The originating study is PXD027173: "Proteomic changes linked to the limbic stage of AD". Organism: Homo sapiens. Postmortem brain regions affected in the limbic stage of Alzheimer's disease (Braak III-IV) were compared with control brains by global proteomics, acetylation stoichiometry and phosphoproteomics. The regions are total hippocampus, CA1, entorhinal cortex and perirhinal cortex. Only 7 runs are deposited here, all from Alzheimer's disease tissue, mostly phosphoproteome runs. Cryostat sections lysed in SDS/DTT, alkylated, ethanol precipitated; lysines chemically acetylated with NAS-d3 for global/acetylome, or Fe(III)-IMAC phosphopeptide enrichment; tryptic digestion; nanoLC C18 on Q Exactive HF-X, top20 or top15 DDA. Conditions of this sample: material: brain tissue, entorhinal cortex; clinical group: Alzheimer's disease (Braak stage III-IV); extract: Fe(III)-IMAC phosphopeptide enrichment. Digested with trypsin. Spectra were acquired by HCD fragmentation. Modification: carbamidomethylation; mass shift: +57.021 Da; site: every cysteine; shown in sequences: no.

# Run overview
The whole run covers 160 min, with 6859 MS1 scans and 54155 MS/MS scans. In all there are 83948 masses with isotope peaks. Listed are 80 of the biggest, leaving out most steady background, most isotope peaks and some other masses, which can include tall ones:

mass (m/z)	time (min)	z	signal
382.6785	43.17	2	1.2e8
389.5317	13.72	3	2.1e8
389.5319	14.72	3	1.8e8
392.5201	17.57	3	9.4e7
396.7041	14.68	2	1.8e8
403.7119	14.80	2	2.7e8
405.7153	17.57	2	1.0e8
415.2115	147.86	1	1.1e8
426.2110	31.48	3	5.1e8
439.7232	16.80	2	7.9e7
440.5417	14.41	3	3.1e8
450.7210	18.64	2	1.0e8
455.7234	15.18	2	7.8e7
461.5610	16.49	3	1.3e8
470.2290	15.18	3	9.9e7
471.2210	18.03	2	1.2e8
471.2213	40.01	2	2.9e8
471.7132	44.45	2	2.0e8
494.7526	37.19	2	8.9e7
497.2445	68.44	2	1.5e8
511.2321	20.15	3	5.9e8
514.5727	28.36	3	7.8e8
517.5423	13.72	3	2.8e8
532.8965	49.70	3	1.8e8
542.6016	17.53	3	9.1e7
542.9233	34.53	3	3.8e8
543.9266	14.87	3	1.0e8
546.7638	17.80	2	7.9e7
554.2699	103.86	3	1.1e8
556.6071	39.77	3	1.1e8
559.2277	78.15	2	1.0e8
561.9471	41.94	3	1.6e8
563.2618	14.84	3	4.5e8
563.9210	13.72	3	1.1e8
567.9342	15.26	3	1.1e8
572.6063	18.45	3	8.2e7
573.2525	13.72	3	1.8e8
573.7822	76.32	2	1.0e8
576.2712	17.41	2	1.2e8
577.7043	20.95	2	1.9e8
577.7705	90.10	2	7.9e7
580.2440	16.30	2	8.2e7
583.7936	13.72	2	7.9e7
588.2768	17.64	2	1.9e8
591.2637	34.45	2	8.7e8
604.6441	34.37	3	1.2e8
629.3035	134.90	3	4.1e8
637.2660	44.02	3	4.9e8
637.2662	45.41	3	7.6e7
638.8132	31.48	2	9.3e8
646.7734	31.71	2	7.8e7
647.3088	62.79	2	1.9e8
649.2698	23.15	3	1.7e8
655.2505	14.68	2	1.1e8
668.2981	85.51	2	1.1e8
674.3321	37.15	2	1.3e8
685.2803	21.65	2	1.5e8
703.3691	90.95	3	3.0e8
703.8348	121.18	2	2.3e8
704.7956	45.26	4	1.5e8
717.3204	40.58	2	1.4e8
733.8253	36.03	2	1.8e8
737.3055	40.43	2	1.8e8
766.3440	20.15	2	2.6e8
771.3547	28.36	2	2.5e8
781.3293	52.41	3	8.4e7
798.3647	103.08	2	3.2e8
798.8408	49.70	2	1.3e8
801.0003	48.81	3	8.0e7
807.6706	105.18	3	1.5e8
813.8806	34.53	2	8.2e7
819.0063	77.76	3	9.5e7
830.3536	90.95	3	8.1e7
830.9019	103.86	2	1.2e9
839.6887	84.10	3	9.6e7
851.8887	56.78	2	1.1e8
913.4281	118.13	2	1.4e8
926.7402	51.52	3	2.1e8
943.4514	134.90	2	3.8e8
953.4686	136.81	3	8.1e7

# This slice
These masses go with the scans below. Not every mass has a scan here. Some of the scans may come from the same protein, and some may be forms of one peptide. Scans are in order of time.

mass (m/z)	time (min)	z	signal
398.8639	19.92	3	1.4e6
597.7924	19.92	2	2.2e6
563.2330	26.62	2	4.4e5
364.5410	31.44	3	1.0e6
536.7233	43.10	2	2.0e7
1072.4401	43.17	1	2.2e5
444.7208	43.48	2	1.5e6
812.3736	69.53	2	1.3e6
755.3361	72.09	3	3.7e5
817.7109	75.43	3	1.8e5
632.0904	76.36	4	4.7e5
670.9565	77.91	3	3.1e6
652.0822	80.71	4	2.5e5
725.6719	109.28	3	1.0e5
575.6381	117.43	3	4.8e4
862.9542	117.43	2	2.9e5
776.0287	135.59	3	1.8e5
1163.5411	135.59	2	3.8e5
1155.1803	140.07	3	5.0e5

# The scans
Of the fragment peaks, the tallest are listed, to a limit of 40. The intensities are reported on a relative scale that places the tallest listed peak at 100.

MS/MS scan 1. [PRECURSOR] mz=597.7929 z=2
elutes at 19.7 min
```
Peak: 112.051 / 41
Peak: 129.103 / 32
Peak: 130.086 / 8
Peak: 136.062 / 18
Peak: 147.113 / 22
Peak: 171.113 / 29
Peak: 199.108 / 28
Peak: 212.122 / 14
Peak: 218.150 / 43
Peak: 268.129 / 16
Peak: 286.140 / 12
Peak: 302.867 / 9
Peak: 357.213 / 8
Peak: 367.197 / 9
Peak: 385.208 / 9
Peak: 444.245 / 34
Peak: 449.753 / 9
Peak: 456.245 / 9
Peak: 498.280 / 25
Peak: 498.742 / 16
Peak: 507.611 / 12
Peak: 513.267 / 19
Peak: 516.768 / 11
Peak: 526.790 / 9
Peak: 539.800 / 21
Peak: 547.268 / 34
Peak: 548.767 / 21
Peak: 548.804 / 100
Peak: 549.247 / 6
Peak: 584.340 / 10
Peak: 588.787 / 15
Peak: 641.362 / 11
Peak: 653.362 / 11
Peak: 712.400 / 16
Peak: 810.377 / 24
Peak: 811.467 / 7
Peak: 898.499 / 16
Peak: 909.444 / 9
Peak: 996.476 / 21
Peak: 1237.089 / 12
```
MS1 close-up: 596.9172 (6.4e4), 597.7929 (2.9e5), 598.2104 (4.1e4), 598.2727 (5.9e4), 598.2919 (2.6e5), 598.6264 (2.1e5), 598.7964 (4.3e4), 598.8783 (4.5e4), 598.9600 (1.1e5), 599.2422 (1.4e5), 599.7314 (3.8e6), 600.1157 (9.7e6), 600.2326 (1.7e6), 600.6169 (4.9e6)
Peptide call: TPSVAKS[Phospho]PEAK [99%]
Matched peaks:
  147.11 y1
  218.15 y2
  444.25 y4
  810.38 y7
  909.44 y8
  996.48 y9
  498.74 y9(2+)
  547.27 y10(2+)
  199.11 b2
  286.14 b3
  385.21 b4
  456.25 b5
  584.34 b6
  129.10 y1-18
  130.09 y1-17
  513.27 y5-98
  641.36 y6-98
  712.40 y7-98
  811.47 y8-98
  898.50 y9-98
  449.75 y9-98(2+)
  498.28 y10-98(2+)
  268.13 b3-18
  367.20 b4-18
  653.36 b7-98
  171.11 a2
  357.21 a4
  548.80 p-98(2+)
  588.79 p-18(2+)

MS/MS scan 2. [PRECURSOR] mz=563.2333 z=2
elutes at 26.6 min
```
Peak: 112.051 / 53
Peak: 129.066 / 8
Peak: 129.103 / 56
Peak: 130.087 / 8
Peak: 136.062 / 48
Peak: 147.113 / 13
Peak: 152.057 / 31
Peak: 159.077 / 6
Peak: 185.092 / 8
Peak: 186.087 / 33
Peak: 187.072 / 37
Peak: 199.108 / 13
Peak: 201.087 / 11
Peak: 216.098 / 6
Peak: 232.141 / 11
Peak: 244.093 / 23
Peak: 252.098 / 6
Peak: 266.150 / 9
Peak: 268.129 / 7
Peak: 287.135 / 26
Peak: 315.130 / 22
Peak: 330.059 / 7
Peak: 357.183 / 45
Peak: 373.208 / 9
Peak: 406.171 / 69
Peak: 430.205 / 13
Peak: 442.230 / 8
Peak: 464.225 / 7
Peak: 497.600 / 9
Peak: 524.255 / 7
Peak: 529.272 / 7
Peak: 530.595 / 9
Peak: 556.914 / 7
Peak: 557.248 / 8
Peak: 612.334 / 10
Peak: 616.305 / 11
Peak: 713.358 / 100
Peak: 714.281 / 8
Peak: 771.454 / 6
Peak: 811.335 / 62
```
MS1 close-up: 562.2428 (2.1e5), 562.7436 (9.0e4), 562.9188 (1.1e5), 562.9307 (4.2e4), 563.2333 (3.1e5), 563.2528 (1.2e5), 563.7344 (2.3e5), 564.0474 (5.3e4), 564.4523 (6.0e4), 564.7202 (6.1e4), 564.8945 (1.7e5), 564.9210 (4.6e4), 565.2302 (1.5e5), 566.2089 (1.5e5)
Peptide call: unidentified

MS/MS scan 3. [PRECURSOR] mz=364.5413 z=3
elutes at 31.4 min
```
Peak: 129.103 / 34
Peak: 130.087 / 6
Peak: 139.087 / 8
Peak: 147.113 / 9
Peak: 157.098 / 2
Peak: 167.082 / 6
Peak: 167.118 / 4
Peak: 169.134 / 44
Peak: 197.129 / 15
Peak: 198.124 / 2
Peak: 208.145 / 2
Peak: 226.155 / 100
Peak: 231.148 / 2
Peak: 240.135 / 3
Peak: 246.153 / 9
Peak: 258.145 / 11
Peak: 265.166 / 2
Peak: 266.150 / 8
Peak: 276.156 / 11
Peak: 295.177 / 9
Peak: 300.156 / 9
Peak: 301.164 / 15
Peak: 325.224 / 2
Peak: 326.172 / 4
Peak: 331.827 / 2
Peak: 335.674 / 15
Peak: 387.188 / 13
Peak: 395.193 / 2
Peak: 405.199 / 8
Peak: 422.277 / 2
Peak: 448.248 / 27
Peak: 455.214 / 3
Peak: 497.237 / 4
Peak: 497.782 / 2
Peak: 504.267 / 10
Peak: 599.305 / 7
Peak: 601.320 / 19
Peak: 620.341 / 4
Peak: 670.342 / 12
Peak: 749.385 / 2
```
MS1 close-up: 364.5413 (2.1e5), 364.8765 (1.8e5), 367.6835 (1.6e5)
Peptide call: LDQELAKFK [55%]; or HRKVHTGEK [5%]
Different peptides fit this precursor.
Matched peaks for the first candidate:
  147.11 y1
  422.28 y3
  599.31 b5
  670.34 b6
  129.10 y1-18
  130.09 y1-17

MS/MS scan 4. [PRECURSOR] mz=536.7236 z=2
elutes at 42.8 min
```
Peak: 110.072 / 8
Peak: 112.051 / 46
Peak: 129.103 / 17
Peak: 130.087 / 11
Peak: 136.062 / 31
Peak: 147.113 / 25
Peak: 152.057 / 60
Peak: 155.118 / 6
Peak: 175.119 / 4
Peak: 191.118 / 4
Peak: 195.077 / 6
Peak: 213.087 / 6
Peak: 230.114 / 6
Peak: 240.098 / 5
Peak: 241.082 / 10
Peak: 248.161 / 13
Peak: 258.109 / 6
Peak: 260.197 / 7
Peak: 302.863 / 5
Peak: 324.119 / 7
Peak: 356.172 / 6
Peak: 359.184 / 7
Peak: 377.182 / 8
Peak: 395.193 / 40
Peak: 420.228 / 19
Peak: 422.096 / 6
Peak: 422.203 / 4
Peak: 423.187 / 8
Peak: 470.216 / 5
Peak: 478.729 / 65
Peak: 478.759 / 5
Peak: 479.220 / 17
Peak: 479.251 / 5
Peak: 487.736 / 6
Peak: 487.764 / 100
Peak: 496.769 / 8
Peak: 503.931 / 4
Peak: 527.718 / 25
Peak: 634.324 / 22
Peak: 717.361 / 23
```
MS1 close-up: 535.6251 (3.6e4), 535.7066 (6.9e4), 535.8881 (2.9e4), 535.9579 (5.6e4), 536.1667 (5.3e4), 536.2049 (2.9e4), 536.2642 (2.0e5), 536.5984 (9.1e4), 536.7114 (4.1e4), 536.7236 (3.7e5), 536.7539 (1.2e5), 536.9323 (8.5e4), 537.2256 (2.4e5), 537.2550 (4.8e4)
Peptide call: QET[Phospho]VDCLK [99%]
Matched peaks:
  147.11 y1
  260.20 y2
  420.23 y3
  634.32 y5
  258.11 b2
  129.10 y1-18
  130.09 y1-17
  717.36 y6-98
  359.18 y6-98(2+)
  240.10 b2-18
  241.08 b2-17
  422.10 b3-17
  230.11 a2
  487.74 p-98(2+)
  527.72 p-18(2+)

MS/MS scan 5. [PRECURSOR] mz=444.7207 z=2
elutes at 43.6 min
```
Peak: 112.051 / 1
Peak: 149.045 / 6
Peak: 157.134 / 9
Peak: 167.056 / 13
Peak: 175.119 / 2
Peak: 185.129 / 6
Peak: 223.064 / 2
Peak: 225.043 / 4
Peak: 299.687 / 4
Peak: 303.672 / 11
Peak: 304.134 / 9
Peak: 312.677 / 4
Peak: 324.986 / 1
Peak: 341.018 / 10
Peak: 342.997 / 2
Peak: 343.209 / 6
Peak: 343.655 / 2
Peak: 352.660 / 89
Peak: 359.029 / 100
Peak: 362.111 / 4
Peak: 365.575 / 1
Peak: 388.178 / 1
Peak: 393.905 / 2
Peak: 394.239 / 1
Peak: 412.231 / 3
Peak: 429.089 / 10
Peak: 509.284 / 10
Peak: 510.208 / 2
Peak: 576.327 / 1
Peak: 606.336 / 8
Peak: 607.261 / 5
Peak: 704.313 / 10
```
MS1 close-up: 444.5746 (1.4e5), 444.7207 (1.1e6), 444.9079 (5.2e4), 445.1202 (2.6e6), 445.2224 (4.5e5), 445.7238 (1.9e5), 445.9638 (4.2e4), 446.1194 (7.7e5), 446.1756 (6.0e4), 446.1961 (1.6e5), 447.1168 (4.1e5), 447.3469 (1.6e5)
Peptide call: LAPPS[Phospho]PAR [99%]
Matched peaks:
  175.12 y1
  343.21 y3
  510.21 y4
  607.26 y5
  304.13 y5(2+)
  704.31 y6
  352.66 y6(2+)
  388.18 y7(2+)
  185.13 b2
  412.23 y4-98
  509.28 y5-98
  606.34 y6-98
  303.67 y6-98(2+)
  343.66 y6-18(2+)
  157.13 a2
  362.11 int PPS[Phospho]

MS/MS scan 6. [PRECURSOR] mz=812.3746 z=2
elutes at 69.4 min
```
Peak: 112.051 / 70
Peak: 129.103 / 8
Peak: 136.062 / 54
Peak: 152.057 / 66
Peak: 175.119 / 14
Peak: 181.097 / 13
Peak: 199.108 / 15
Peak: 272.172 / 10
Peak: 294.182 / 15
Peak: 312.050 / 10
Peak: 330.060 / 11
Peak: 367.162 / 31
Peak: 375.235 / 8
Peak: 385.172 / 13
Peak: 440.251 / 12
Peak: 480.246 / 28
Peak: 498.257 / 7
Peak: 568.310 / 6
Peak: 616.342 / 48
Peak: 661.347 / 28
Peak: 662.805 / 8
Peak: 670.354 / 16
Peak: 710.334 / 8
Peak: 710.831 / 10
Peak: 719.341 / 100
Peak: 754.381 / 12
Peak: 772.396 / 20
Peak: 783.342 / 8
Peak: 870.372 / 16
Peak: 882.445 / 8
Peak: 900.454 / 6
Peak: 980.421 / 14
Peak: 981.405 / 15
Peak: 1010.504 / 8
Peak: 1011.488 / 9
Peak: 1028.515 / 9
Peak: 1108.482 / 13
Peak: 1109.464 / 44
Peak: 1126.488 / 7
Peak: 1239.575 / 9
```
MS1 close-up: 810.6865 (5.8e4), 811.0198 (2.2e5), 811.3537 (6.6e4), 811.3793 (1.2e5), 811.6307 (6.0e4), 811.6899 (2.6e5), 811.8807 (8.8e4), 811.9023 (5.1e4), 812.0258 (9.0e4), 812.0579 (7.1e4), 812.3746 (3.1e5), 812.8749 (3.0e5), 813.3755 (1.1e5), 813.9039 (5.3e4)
Peptide call: DAPTIQQSS[Phospho]PGSSLR [99%]
Matched peaks:
  175.12 y1
  375.24 y3
  616.34 y6
  783.34 y7
  870.37 y8
  1126.49 y10
  1239.58 y11
  719.34 y13(2+)
  385.17 b4
  498.26 b5
  754.38 b7
  772.40 y8-98
  900.45 y9-98
  980.42 y9-18
  981.41 y9-17
  1028.52 y10-98
  1108.48 y10-18
  1109.46 y10-17
  670.35 y13-98(2+)
  710.33 y13-18(2+)
  710.83 y13-17(2+)
  367.16 b4-18
  480.25 b5-18
  181.10 int PT-18
  199.11 int PT
  440.25 int PTIQ
  568.31 int PTIQQ

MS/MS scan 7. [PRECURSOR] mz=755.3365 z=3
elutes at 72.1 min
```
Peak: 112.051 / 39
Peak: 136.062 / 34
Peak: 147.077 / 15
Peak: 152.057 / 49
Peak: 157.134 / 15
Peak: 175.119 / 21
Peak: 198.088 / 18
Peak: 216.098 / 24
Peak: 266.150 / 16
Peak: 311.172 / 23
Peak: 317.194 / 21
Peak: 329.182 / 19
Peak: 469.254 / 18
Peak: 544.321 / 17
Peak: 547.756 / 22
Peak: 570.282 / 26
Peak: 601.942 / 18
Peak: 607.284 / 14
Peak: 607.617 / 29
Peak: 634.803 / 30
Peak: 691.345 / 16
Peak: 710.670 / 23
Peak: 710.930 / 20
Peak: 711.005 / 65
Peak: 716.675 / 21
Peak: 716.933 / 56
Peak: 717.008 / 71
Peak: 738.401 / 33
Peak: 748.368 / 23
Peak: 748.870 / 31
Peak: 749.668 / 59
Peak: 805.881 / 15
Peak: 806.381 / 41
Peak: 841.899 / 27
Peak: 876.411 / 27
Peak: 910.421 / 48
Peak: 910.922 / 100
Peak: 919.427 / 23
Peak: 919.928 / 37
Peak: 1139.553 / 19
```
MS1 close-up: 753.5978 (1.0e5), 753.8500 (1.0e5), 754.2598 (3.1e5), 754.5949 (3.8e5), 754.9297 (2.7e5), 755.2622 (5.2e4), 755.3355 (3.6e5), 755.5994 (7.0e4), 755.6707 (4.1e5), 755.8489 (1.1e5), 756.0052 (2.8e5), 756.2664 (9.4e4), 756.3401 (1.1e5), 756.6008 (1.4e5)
Peptide call: QSLSS[Phospho]ADNLESDAQGHQVAAR [65%]; or QSLS[Phospho]SADNLESDAQGHQVAAR [35%]
The doubt is over which residue is modified.
Matched peaks for the first candidate:
  175.12 y1
  317.19 y3
  544.32 y5
  738.40 y7
  469.25 y9(2+)
  1139.55 y11
  570.28 y11(2+)
  634.80 y12(2+)
  691.35 y13(2+)
  748.37 y14(2+)
  805.88 y15(2+)
  216.10 b2
  329.18 b3
  919.43 y18-98(2+)
  198.09 b2-18
  311.17 b3-18
  749.67 p-17(3+)
  748.87 y14(2+) iso1
  919.93 y18-98(2+) iso1

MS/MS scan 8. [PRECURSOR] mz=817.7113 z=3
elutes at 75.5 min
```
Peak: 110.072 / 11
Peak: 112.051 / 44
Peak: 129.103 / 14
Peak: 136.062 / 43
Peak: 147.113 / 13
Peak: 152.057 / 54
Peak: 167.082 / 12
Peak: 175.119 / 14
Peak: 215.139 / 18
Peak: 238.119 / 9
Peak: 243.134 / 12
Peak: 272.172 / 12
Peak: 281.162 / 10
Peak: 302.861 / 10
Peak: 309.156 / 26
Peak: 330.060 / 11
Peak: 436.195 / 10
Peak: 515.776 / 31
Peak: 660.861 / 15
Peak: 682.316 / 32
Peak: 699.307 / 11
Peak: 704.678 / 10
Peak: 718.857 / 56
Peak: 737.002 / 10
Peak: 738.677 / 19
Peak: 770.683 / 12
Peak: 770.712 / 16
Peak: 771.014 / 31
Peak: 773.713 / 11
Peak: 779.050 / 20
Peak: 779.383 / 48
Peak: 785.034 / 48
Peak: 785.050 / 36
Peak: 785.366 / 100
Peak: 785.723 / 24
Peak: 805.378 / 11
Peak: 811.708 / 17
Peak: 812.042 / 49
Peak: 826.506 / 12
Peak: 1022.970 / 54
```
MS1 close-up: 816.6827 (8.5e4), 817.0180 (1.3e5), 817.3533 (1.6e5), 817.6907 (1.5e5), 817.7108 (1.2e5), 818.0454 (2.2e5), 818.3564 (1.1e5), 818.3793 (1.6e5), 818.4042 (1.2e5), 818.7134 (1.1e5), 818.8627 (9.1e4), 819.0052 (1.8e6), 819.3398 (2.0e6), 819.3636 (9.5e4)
Peptide call: EILSHLQGDCTS[Phospho]PGRNPSQFK [40%]; or EILS[Phospho]HLQGDCTSPGRNPSQFK [15%]; or EILSHLQGDCT[Phospho]SPGRNPSQFK [5%]
The doubt is over which residue is modified.
Matched peaks for the first candidate:
  147.11 y1
  515.78 y9(2+)
  699.31 y18(3+)
  737.00 y19(3+)
  243.13 b2
  129.10 y1-18
  215.14 a2
  785.05 p-98(3+)
  811.71 p-18(3+)
  812.04 p-17(3+)
  110.07 Imm-H

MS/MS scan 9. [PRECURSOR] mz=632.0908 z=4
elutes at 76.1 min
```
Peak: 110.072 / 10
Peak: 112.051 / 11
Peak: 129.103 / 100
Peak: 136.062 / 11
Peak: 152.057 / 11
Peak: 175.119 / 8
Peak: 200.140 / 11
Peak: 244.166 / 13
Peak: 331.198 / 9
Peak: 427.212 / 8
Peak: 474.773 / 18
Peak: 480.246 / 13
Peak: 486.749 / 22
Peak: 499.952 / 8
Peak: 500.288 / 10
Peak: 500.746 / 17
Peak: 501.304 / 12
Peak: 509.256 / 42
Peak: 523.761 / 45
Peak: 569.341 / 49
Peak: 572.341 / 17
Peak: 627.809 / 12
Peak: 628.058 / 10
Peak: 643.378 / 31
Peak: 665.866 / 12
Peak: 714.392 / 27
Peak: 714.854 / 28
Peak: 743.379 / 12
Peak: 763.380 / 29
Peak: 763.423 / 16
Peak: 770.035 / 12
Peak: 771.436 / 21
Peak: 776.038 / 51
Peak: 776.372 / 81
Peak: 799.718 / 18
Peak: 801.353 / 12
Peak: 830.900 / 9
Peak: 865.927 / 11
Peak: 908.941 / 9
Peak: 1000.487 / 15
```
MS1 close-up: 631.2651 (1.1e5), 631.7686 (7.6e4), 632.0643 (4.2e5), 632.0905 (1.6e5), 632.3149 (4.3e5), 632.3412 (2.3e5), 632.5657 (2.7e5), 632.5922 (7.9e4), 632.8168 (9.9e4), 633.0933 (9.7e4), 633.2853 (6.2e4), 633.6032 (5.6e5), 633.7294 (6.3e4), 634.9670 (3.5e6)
Peptide call: ELEKPIQSKPQS[Phospho]PVIQAAAVSPK [70%]; or ELEKPIQS[Phospho]KPQSPVIQAAAVSPK [20%]
The doubt is over which residue is modified.
Matched peaks for the first candidate:
  244.17 y2
  331.20 y3
  501.30 y5
  572.34 y6
  643.38 y7
  771.44 y8
  129.10 y1-18

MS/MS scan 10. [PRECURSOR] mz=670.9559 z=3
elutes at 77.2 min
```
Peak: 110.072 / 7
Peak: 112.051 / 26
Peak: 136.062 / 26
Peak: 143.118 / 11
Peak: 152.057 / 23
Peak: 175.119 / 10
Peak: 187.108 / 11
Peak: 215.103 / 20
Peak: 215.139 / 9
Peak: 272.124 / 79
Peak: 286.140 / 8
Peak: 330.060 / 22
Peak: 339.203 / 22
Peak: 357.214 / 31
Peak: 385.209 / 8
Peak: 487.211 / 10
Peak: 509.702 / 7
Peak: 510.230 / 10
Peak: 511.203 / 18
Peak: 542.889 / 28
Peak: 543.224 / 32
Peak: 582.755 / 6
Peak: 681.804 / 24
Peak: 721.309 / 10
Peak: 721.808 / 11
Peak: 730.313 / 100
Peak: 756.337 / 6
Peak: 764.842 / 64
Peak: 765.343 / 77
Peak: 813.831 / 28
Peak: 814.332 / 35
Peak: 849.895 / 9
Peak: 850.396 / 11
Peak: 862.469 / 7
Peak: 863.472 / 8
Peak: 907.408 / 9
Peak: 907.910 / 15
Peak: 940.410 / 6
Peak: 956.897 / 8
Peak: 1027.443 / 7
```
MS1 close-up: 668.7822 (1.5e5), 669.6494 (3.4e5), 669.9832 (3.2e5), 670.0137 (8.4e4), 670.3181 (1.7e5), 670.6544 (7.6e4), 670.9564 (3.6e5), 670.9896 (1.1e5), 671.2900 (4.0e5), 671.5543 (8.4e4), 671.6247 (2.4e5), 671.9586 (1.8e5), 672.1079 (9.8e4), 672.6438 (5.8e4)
Peptide call: unassigned

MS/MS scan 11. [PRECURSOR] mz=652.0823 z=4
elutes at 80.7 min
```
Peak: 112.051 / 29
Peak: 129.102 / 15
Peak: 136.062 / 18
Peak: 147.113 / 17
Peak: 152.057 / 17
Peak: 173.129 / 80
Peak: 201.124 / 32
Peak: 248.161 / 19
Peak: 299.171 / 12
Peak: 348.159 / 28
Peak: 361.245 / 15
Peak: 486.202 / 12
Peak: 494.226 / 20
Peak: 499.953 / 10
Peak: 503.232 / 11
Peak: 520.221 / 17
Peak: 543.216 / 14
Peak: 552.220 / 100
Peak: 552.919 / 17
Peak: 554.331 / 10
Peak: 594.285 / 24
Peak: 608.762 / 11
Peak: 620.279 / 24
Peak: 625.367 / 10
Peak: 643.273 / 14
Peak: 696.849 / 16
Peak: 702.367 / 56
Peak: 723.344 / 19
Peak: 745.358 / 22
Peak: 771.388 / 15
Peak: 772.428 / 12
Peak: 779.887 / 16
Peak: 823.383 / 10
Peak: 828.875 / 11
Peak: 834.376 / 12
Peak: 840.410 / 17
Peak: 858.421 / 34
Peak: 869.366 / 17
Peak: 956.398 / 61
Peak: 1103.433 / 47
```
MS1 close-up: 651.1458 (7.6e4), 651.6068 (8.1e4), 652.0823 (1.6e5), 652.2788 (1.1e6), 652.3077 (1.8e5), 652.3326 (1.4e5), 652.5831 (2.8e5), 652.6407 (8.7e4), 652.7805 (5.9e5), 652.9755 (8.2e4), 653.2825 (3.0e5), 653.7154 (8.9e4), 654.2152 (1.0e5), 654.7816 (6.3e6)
Peptide call: ELEKPIQSKPQS[Phospho]PVIQAAAVS[Phospho]PK [45%]; or ELEKPIQS[Phospho]KPQSPVIQAAAVS[Phospho]PK [10%]
The doubt is over which residue is modified.
Matched peaks for the first candidate:
  147.11 y1
  723.34 y7
  299.17 b5(2+)
  129.10 y1-18
  554.33 y6-98
  625.37 y7-98
  834.38 y8-17
  772.43 b14-98(2+)

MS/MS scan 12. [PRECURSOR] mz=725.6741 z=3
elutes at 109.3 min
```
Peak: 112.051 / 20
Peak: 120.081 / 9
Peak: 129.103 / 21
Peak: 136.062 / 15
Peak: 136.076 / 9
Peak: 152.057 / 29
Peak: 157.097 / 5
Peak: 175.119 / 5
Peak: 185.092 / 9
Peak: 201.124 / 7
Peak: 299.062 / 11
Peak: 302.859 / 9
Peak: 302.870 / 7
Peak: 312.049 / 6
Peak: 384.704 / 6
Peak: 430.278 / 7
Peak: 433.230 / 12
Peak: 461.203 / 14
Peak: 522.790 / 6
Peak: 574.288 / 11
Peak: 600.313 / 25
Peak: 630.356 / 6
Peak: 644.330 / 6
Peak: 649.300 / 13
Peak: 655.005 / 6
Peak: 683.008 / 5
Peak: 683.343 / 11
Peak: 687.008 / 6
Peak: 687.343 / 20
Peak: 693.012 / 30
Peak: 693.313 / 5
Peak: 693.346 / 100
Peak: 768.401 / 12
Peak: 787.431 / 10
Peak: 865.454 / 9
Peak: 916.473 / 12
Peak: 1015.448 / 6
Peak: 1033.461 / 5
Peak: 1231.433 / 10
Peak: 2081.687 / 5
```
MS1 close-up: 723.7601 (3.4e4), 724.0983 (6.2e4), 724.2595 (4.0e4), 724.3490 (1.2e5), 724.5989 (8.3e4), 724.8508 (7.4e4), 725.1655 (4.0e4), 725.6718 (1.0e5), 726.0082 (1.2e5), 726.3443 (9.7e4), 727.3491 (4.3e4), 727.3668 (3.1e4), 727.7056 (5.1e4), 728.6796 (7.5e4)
Peptide call: DSS[Phospho]REFDLTKEEDLAALR [40%]; or DS[Phospho]SREFDLTKEEDLAALR [30%]; or DSSREFDLT[Phospho]KEEDLAALR [20%]
The doubt is over which residue is modified.
Matched peaks for the first candidate:
  175.12 y1
  430.28 y4
  787.43 y7
  916.47 y8
  522.79 y9(2+)
  1033.46 b9-98
  693.01 p-98(3+)
  120.08 Imm-F

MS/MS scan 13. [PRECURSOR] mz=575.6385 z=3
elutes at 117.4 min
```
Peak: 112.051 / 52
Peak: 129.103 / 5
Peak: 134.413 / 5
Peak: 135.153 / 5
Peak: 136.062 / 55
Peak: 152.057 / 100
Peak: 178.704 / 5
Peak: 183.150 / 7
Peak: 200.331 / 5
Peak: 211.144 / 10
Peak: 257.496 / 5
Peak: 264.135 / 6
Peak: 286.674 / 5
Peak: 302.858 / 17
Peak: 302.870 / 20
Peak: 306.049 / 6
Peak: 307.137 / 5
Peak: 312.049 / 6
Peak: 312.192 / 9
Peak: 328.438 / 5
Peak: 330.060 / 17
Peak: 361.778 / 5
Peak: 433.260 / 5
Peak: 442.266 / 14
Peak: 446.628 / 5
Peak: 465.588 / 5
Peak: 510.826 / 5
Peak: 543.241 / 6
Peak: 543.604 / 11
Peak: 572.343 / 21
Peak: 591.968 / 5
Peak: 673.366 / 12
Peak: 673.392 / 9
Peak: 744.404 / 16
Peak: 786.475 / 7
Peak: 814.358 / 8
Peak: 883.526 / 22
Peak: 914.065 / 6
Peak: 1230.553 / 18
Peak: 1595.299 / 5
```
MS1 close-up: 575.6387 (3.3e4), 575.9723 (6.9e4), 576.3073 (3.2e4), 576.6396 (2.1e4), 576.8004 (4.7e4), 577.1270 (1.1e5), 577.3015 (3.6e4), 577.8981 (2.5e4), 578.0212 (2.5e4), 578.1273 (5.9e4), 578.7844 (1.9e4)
Peptide call: S[Phospho]PPAAPAVAPLTPASLGK [90%]
Matched peaks:
  572.34 y6
  286.67 y6(2+)
  673.39 y7
  786.48 y8
  883.53 y9
  442.27 y9(2+)
  129.10 y1-18
  433.26 y9-18(2+)
  264.14 b3-98
  673.37 b8-98
  744.40 b9-98
  312.19 int PLT

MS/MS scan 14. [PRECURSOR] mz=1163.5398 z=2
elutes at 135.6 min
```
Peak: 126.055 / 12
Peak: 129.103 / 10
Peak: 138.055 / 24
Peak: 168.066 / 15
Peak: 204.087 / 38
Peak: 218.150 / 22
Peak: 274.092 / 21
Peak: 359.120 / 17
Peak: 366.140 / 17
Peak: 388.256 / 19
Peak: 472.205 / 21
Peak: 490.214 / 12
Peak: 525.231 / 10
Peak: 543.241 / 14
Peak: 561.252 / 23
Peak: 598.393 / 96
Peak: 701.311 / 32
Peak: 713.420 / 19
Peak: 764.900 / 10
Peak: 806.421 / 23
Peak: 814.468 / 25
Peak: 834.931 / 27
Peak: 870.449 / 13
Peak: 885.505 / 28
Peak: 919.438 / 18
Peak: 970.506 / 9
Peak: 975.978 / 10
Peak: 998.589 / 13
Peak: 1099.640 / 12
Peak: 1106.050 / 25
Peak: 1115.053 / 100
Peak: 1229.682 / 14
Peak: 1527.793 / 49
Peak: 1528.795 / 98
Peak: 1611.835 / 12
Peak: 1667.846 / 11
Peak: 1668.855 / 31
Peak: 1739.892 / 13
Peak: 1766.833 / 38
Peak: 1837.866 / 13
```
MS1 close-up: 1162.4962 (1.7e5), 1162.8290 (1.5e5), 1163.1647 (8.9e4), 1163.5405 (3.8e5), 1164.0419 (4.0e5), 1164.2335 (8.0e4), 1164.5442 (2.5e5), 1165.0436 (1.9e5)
Peptide call: DSSSLAGT[Phospho]PSDETLATDPLGLAK [98%]
Matched peaks:
  218.15 y2
  388.26 y4
  598.39 y6
  713.42 y7
  814.47 y8
  885.51 y9
  998.59 y10
  1099.64 y11
  1527.79 y15
  490.21 b5
  561.25 b6
  129.10 y1-18
  1667.85 y17-98
  359.12 b4-18
  472.21 b5-18
  543.24 b6-18
  701.31 b8-98

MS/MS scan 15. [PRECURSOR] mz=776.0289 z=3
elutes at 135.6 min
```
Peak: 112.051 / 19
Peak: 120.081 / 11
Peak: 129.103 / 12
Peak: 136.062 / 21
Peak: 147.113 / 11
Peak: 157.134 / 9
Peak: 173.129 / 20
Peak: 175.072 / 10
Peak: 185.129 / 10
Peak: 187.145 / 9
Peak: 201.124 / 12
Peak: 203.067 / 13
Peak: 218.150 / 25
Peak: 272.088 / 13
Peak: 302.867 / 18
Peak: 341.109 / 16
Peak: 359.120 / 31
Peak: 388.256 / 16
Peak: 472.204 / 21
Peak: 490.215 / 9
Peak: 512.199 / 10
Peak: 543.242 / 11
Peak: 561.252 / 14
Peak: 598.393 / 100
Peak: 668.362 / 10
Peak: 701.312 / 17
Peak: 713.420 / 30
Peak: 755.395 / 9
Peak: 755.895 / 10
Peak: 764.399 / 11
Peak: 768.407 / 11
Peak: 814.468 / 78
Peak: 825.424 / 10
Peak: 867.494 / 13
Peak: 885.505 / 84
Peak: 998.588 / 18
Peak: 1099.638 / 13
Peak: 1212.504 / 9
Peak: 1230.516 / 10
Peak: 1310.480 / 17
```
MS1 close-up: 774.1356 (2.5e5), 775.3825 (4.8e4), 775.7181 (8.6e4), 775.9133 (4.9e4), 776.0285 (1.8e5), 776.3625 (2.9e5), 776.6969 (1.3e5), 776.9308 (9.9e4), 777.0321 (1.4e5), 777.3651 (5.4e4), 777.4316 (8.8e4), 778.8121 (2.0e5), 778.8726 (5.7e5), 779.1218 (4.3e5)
The same neutral mass as scan 14, at another charge and at about the same time. The peaks in common include that scan's y2, y4, y6, y7, y8, y9, y10 and y11.
Peptide call: DSSSLAGT[Phospho]PSDETLATDPLGLAK [75%]; or DSSSLAGTPS[Phospho]DETLATDPLGLAK [25%]
The doubt is over which residue is modified.
Matched peaks for the first candidate:
  147.11 y1
  218.15 y2
  388.26 y4
  598.39 y6
  713.42 y7
  814.47 y8
  885.51 y9
  998.59 y10
  1099.64 y11
  764.40 y15(2+)
  203.07 b2
  490.22 b5
  561.25 b6
  129.10 y1-18
  201.12 y2-17
  867.49 y9-18
  755.40 y15-18(2+)
  272.09 b3-18
  359.12 b4-18
  472.20 b5-18
  543.24 b6-18
  701.31 b8-98
  1230.52 b13-98
  1310.48 b13-18
  175.07 a2
  157.13 int LA-28
  185.13 int LA
  755.90 y15-18(2+) iso1

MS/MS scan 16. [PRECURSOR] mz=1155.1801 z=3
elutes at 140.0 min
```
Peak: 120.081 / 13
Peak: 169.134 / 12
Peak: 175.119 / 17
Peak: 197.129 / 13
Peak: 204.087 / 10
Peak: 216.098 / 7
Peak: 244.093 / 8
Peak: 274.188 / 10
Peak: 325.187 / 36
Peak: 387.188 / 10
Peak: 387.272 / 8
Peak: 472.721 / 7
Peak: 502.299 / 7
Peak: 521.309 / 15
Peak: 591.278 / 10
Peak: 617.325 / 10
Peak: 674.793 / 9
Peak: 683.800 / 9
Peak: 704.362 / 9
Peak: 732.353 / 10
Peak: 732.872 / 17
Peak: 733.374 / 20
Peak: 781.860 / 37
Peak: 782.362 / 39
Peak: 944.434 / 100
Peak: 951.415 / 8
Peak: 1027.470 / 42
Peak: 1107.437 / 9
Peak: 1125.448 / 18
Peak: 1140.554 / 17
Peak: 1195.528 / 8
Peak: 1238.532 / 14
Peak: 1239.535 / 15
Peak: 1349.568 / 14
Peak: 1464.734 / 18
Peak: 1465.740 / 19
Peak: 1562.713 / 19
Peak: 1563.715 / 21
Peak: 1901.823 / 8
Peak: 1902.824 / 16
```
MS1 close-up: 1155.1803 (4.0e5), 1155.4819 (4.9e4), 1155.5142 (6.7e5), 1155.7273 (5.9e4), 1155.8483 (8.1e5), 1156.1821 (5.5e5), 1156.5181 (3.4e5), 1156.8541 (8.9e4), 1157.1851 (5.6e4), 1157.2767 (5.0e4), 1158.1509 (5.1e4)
Peptide call: ISGEFGLDNFDSQFTNEPVQLT[Phospho]PDDDDIVR [99%]
Matched peaks:
  175.12 y1
  274.19 y2
  387.27 y3
  502.30 y4
  617.33 y5
  732.35 y6
  944.43 y8
  472.72 y8(2+)
  1125.45 y9
  1238.53 y10
  683.80 y11(2+)
  1562.71 y13
  781.86 y13(2+)
  1027.47 y17(2+)
  387.19 b4
  591.28 b6
  704.36 b7
  1195.53 b11
  1901.82 b17
  1107.44 y9-18
  1140.55 y10-98
  1349.57 y11-17
  674.79 y11-18(2+)
  1464.73 y13-98
  732.87 y13-98(2+)
  169.13 int PV-28
  197.13 int PV
  216.10 int SQ
  244.09 int NE
  325.19 int PVQ
  120.08 Imm-F
  733.37 y13-98(2+) iso1
  782.36 y13(2+) iso1
  1239.54 y10 iso1
  1465.74 y13-98 iso1
  1563.72 y13 iso1
  1902.82 b17 iso1

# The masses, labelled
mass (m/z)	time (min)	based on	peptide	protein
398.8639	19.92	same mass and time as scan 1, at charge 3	TPSVAKS[Phospho]PEAK	EVL
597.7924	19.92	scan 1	TPSVAKS[Phospho]PEAK	EVL
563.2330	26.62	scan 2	unassigned	-
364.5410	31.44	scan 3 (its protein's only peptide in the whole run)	LDQELAKFK (uncertain)	ING3, if the peptide is right (rests on one peptide)
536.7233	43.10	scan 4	QET[Phospho]VDCLK	CAMK2A (or a close relative)
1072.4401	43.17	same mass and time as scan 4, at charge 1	QET[Phospho]VDCLK	CAMK2A (or a close relative)
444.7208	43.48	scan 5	LAPPS[Phospho]PAR	PPFIA3
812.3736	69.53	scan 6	DAPTIQQSS[Phospho]PGSSLR	NEU3
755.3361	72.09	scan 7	QSLSS[Phospho]ADNLESDAQGHQVAAR (site uncertain)	ARFGEF2
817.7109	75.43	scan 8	EILSHLQGDCTS[Phospho]PGRNPSQFK (only a guess)	NEU3, if the peptide is right
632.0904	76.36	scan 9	ELEKPIQSKPQS[Phospho]PVIQAAAVSPK (site uncertain)	ARFGEF2
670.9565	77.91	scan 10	unassigned	-
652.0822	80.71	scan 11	ELEKPIQSKPQS[Phospho]PVIQAAAVS[Phospho]PK (only a guess)	ARFGEF2, if the peptide is right
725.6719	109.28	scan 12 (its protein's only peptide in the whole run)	DSS[Phospho]REFDLTKEEDLAALR (site uncertain)	OPA1 (rests on one peptide)
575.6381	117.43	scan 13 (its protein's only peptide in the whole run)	S[Phospho]PPAAPAVAPLTPASLGK	PANX2 (rests on one peptide)
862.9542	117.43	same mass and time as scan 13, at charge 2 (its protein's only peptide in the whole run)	S[Phospho]PPAAPAVAPLTPASLGK	PANX2 (rests on one peptide)
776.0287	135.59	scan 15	DSSSLAGT[Phospho]PSDETLATDPLGLAK (site uncertain)	PPFIA3
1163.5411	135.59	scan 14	DSSSLAGT[Phospho]PSDETLATDPLGLAK	PPFIA3
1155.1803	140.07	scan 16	ISGEFGLDNFDSQFTNEPVQLT[Phospho]PDDDDIVR	PRKCI

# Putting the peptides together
- Scans 5, 14 and 15: 2 peptides of Liprin-alpha-3 (PPFIA3, O75145). These scans cover residues 679-686 and 785-807 of its 1194 residues.
- Scans 7 and 9: 2 peptides of Brefeldin A-inhibited guanine nucleotide-exchange protein 2 (ARFGEF2, Q9Y6D5). These scans cover residues 207-229 and 345-365 of its 1785 residues. Scan 11 may belong here too.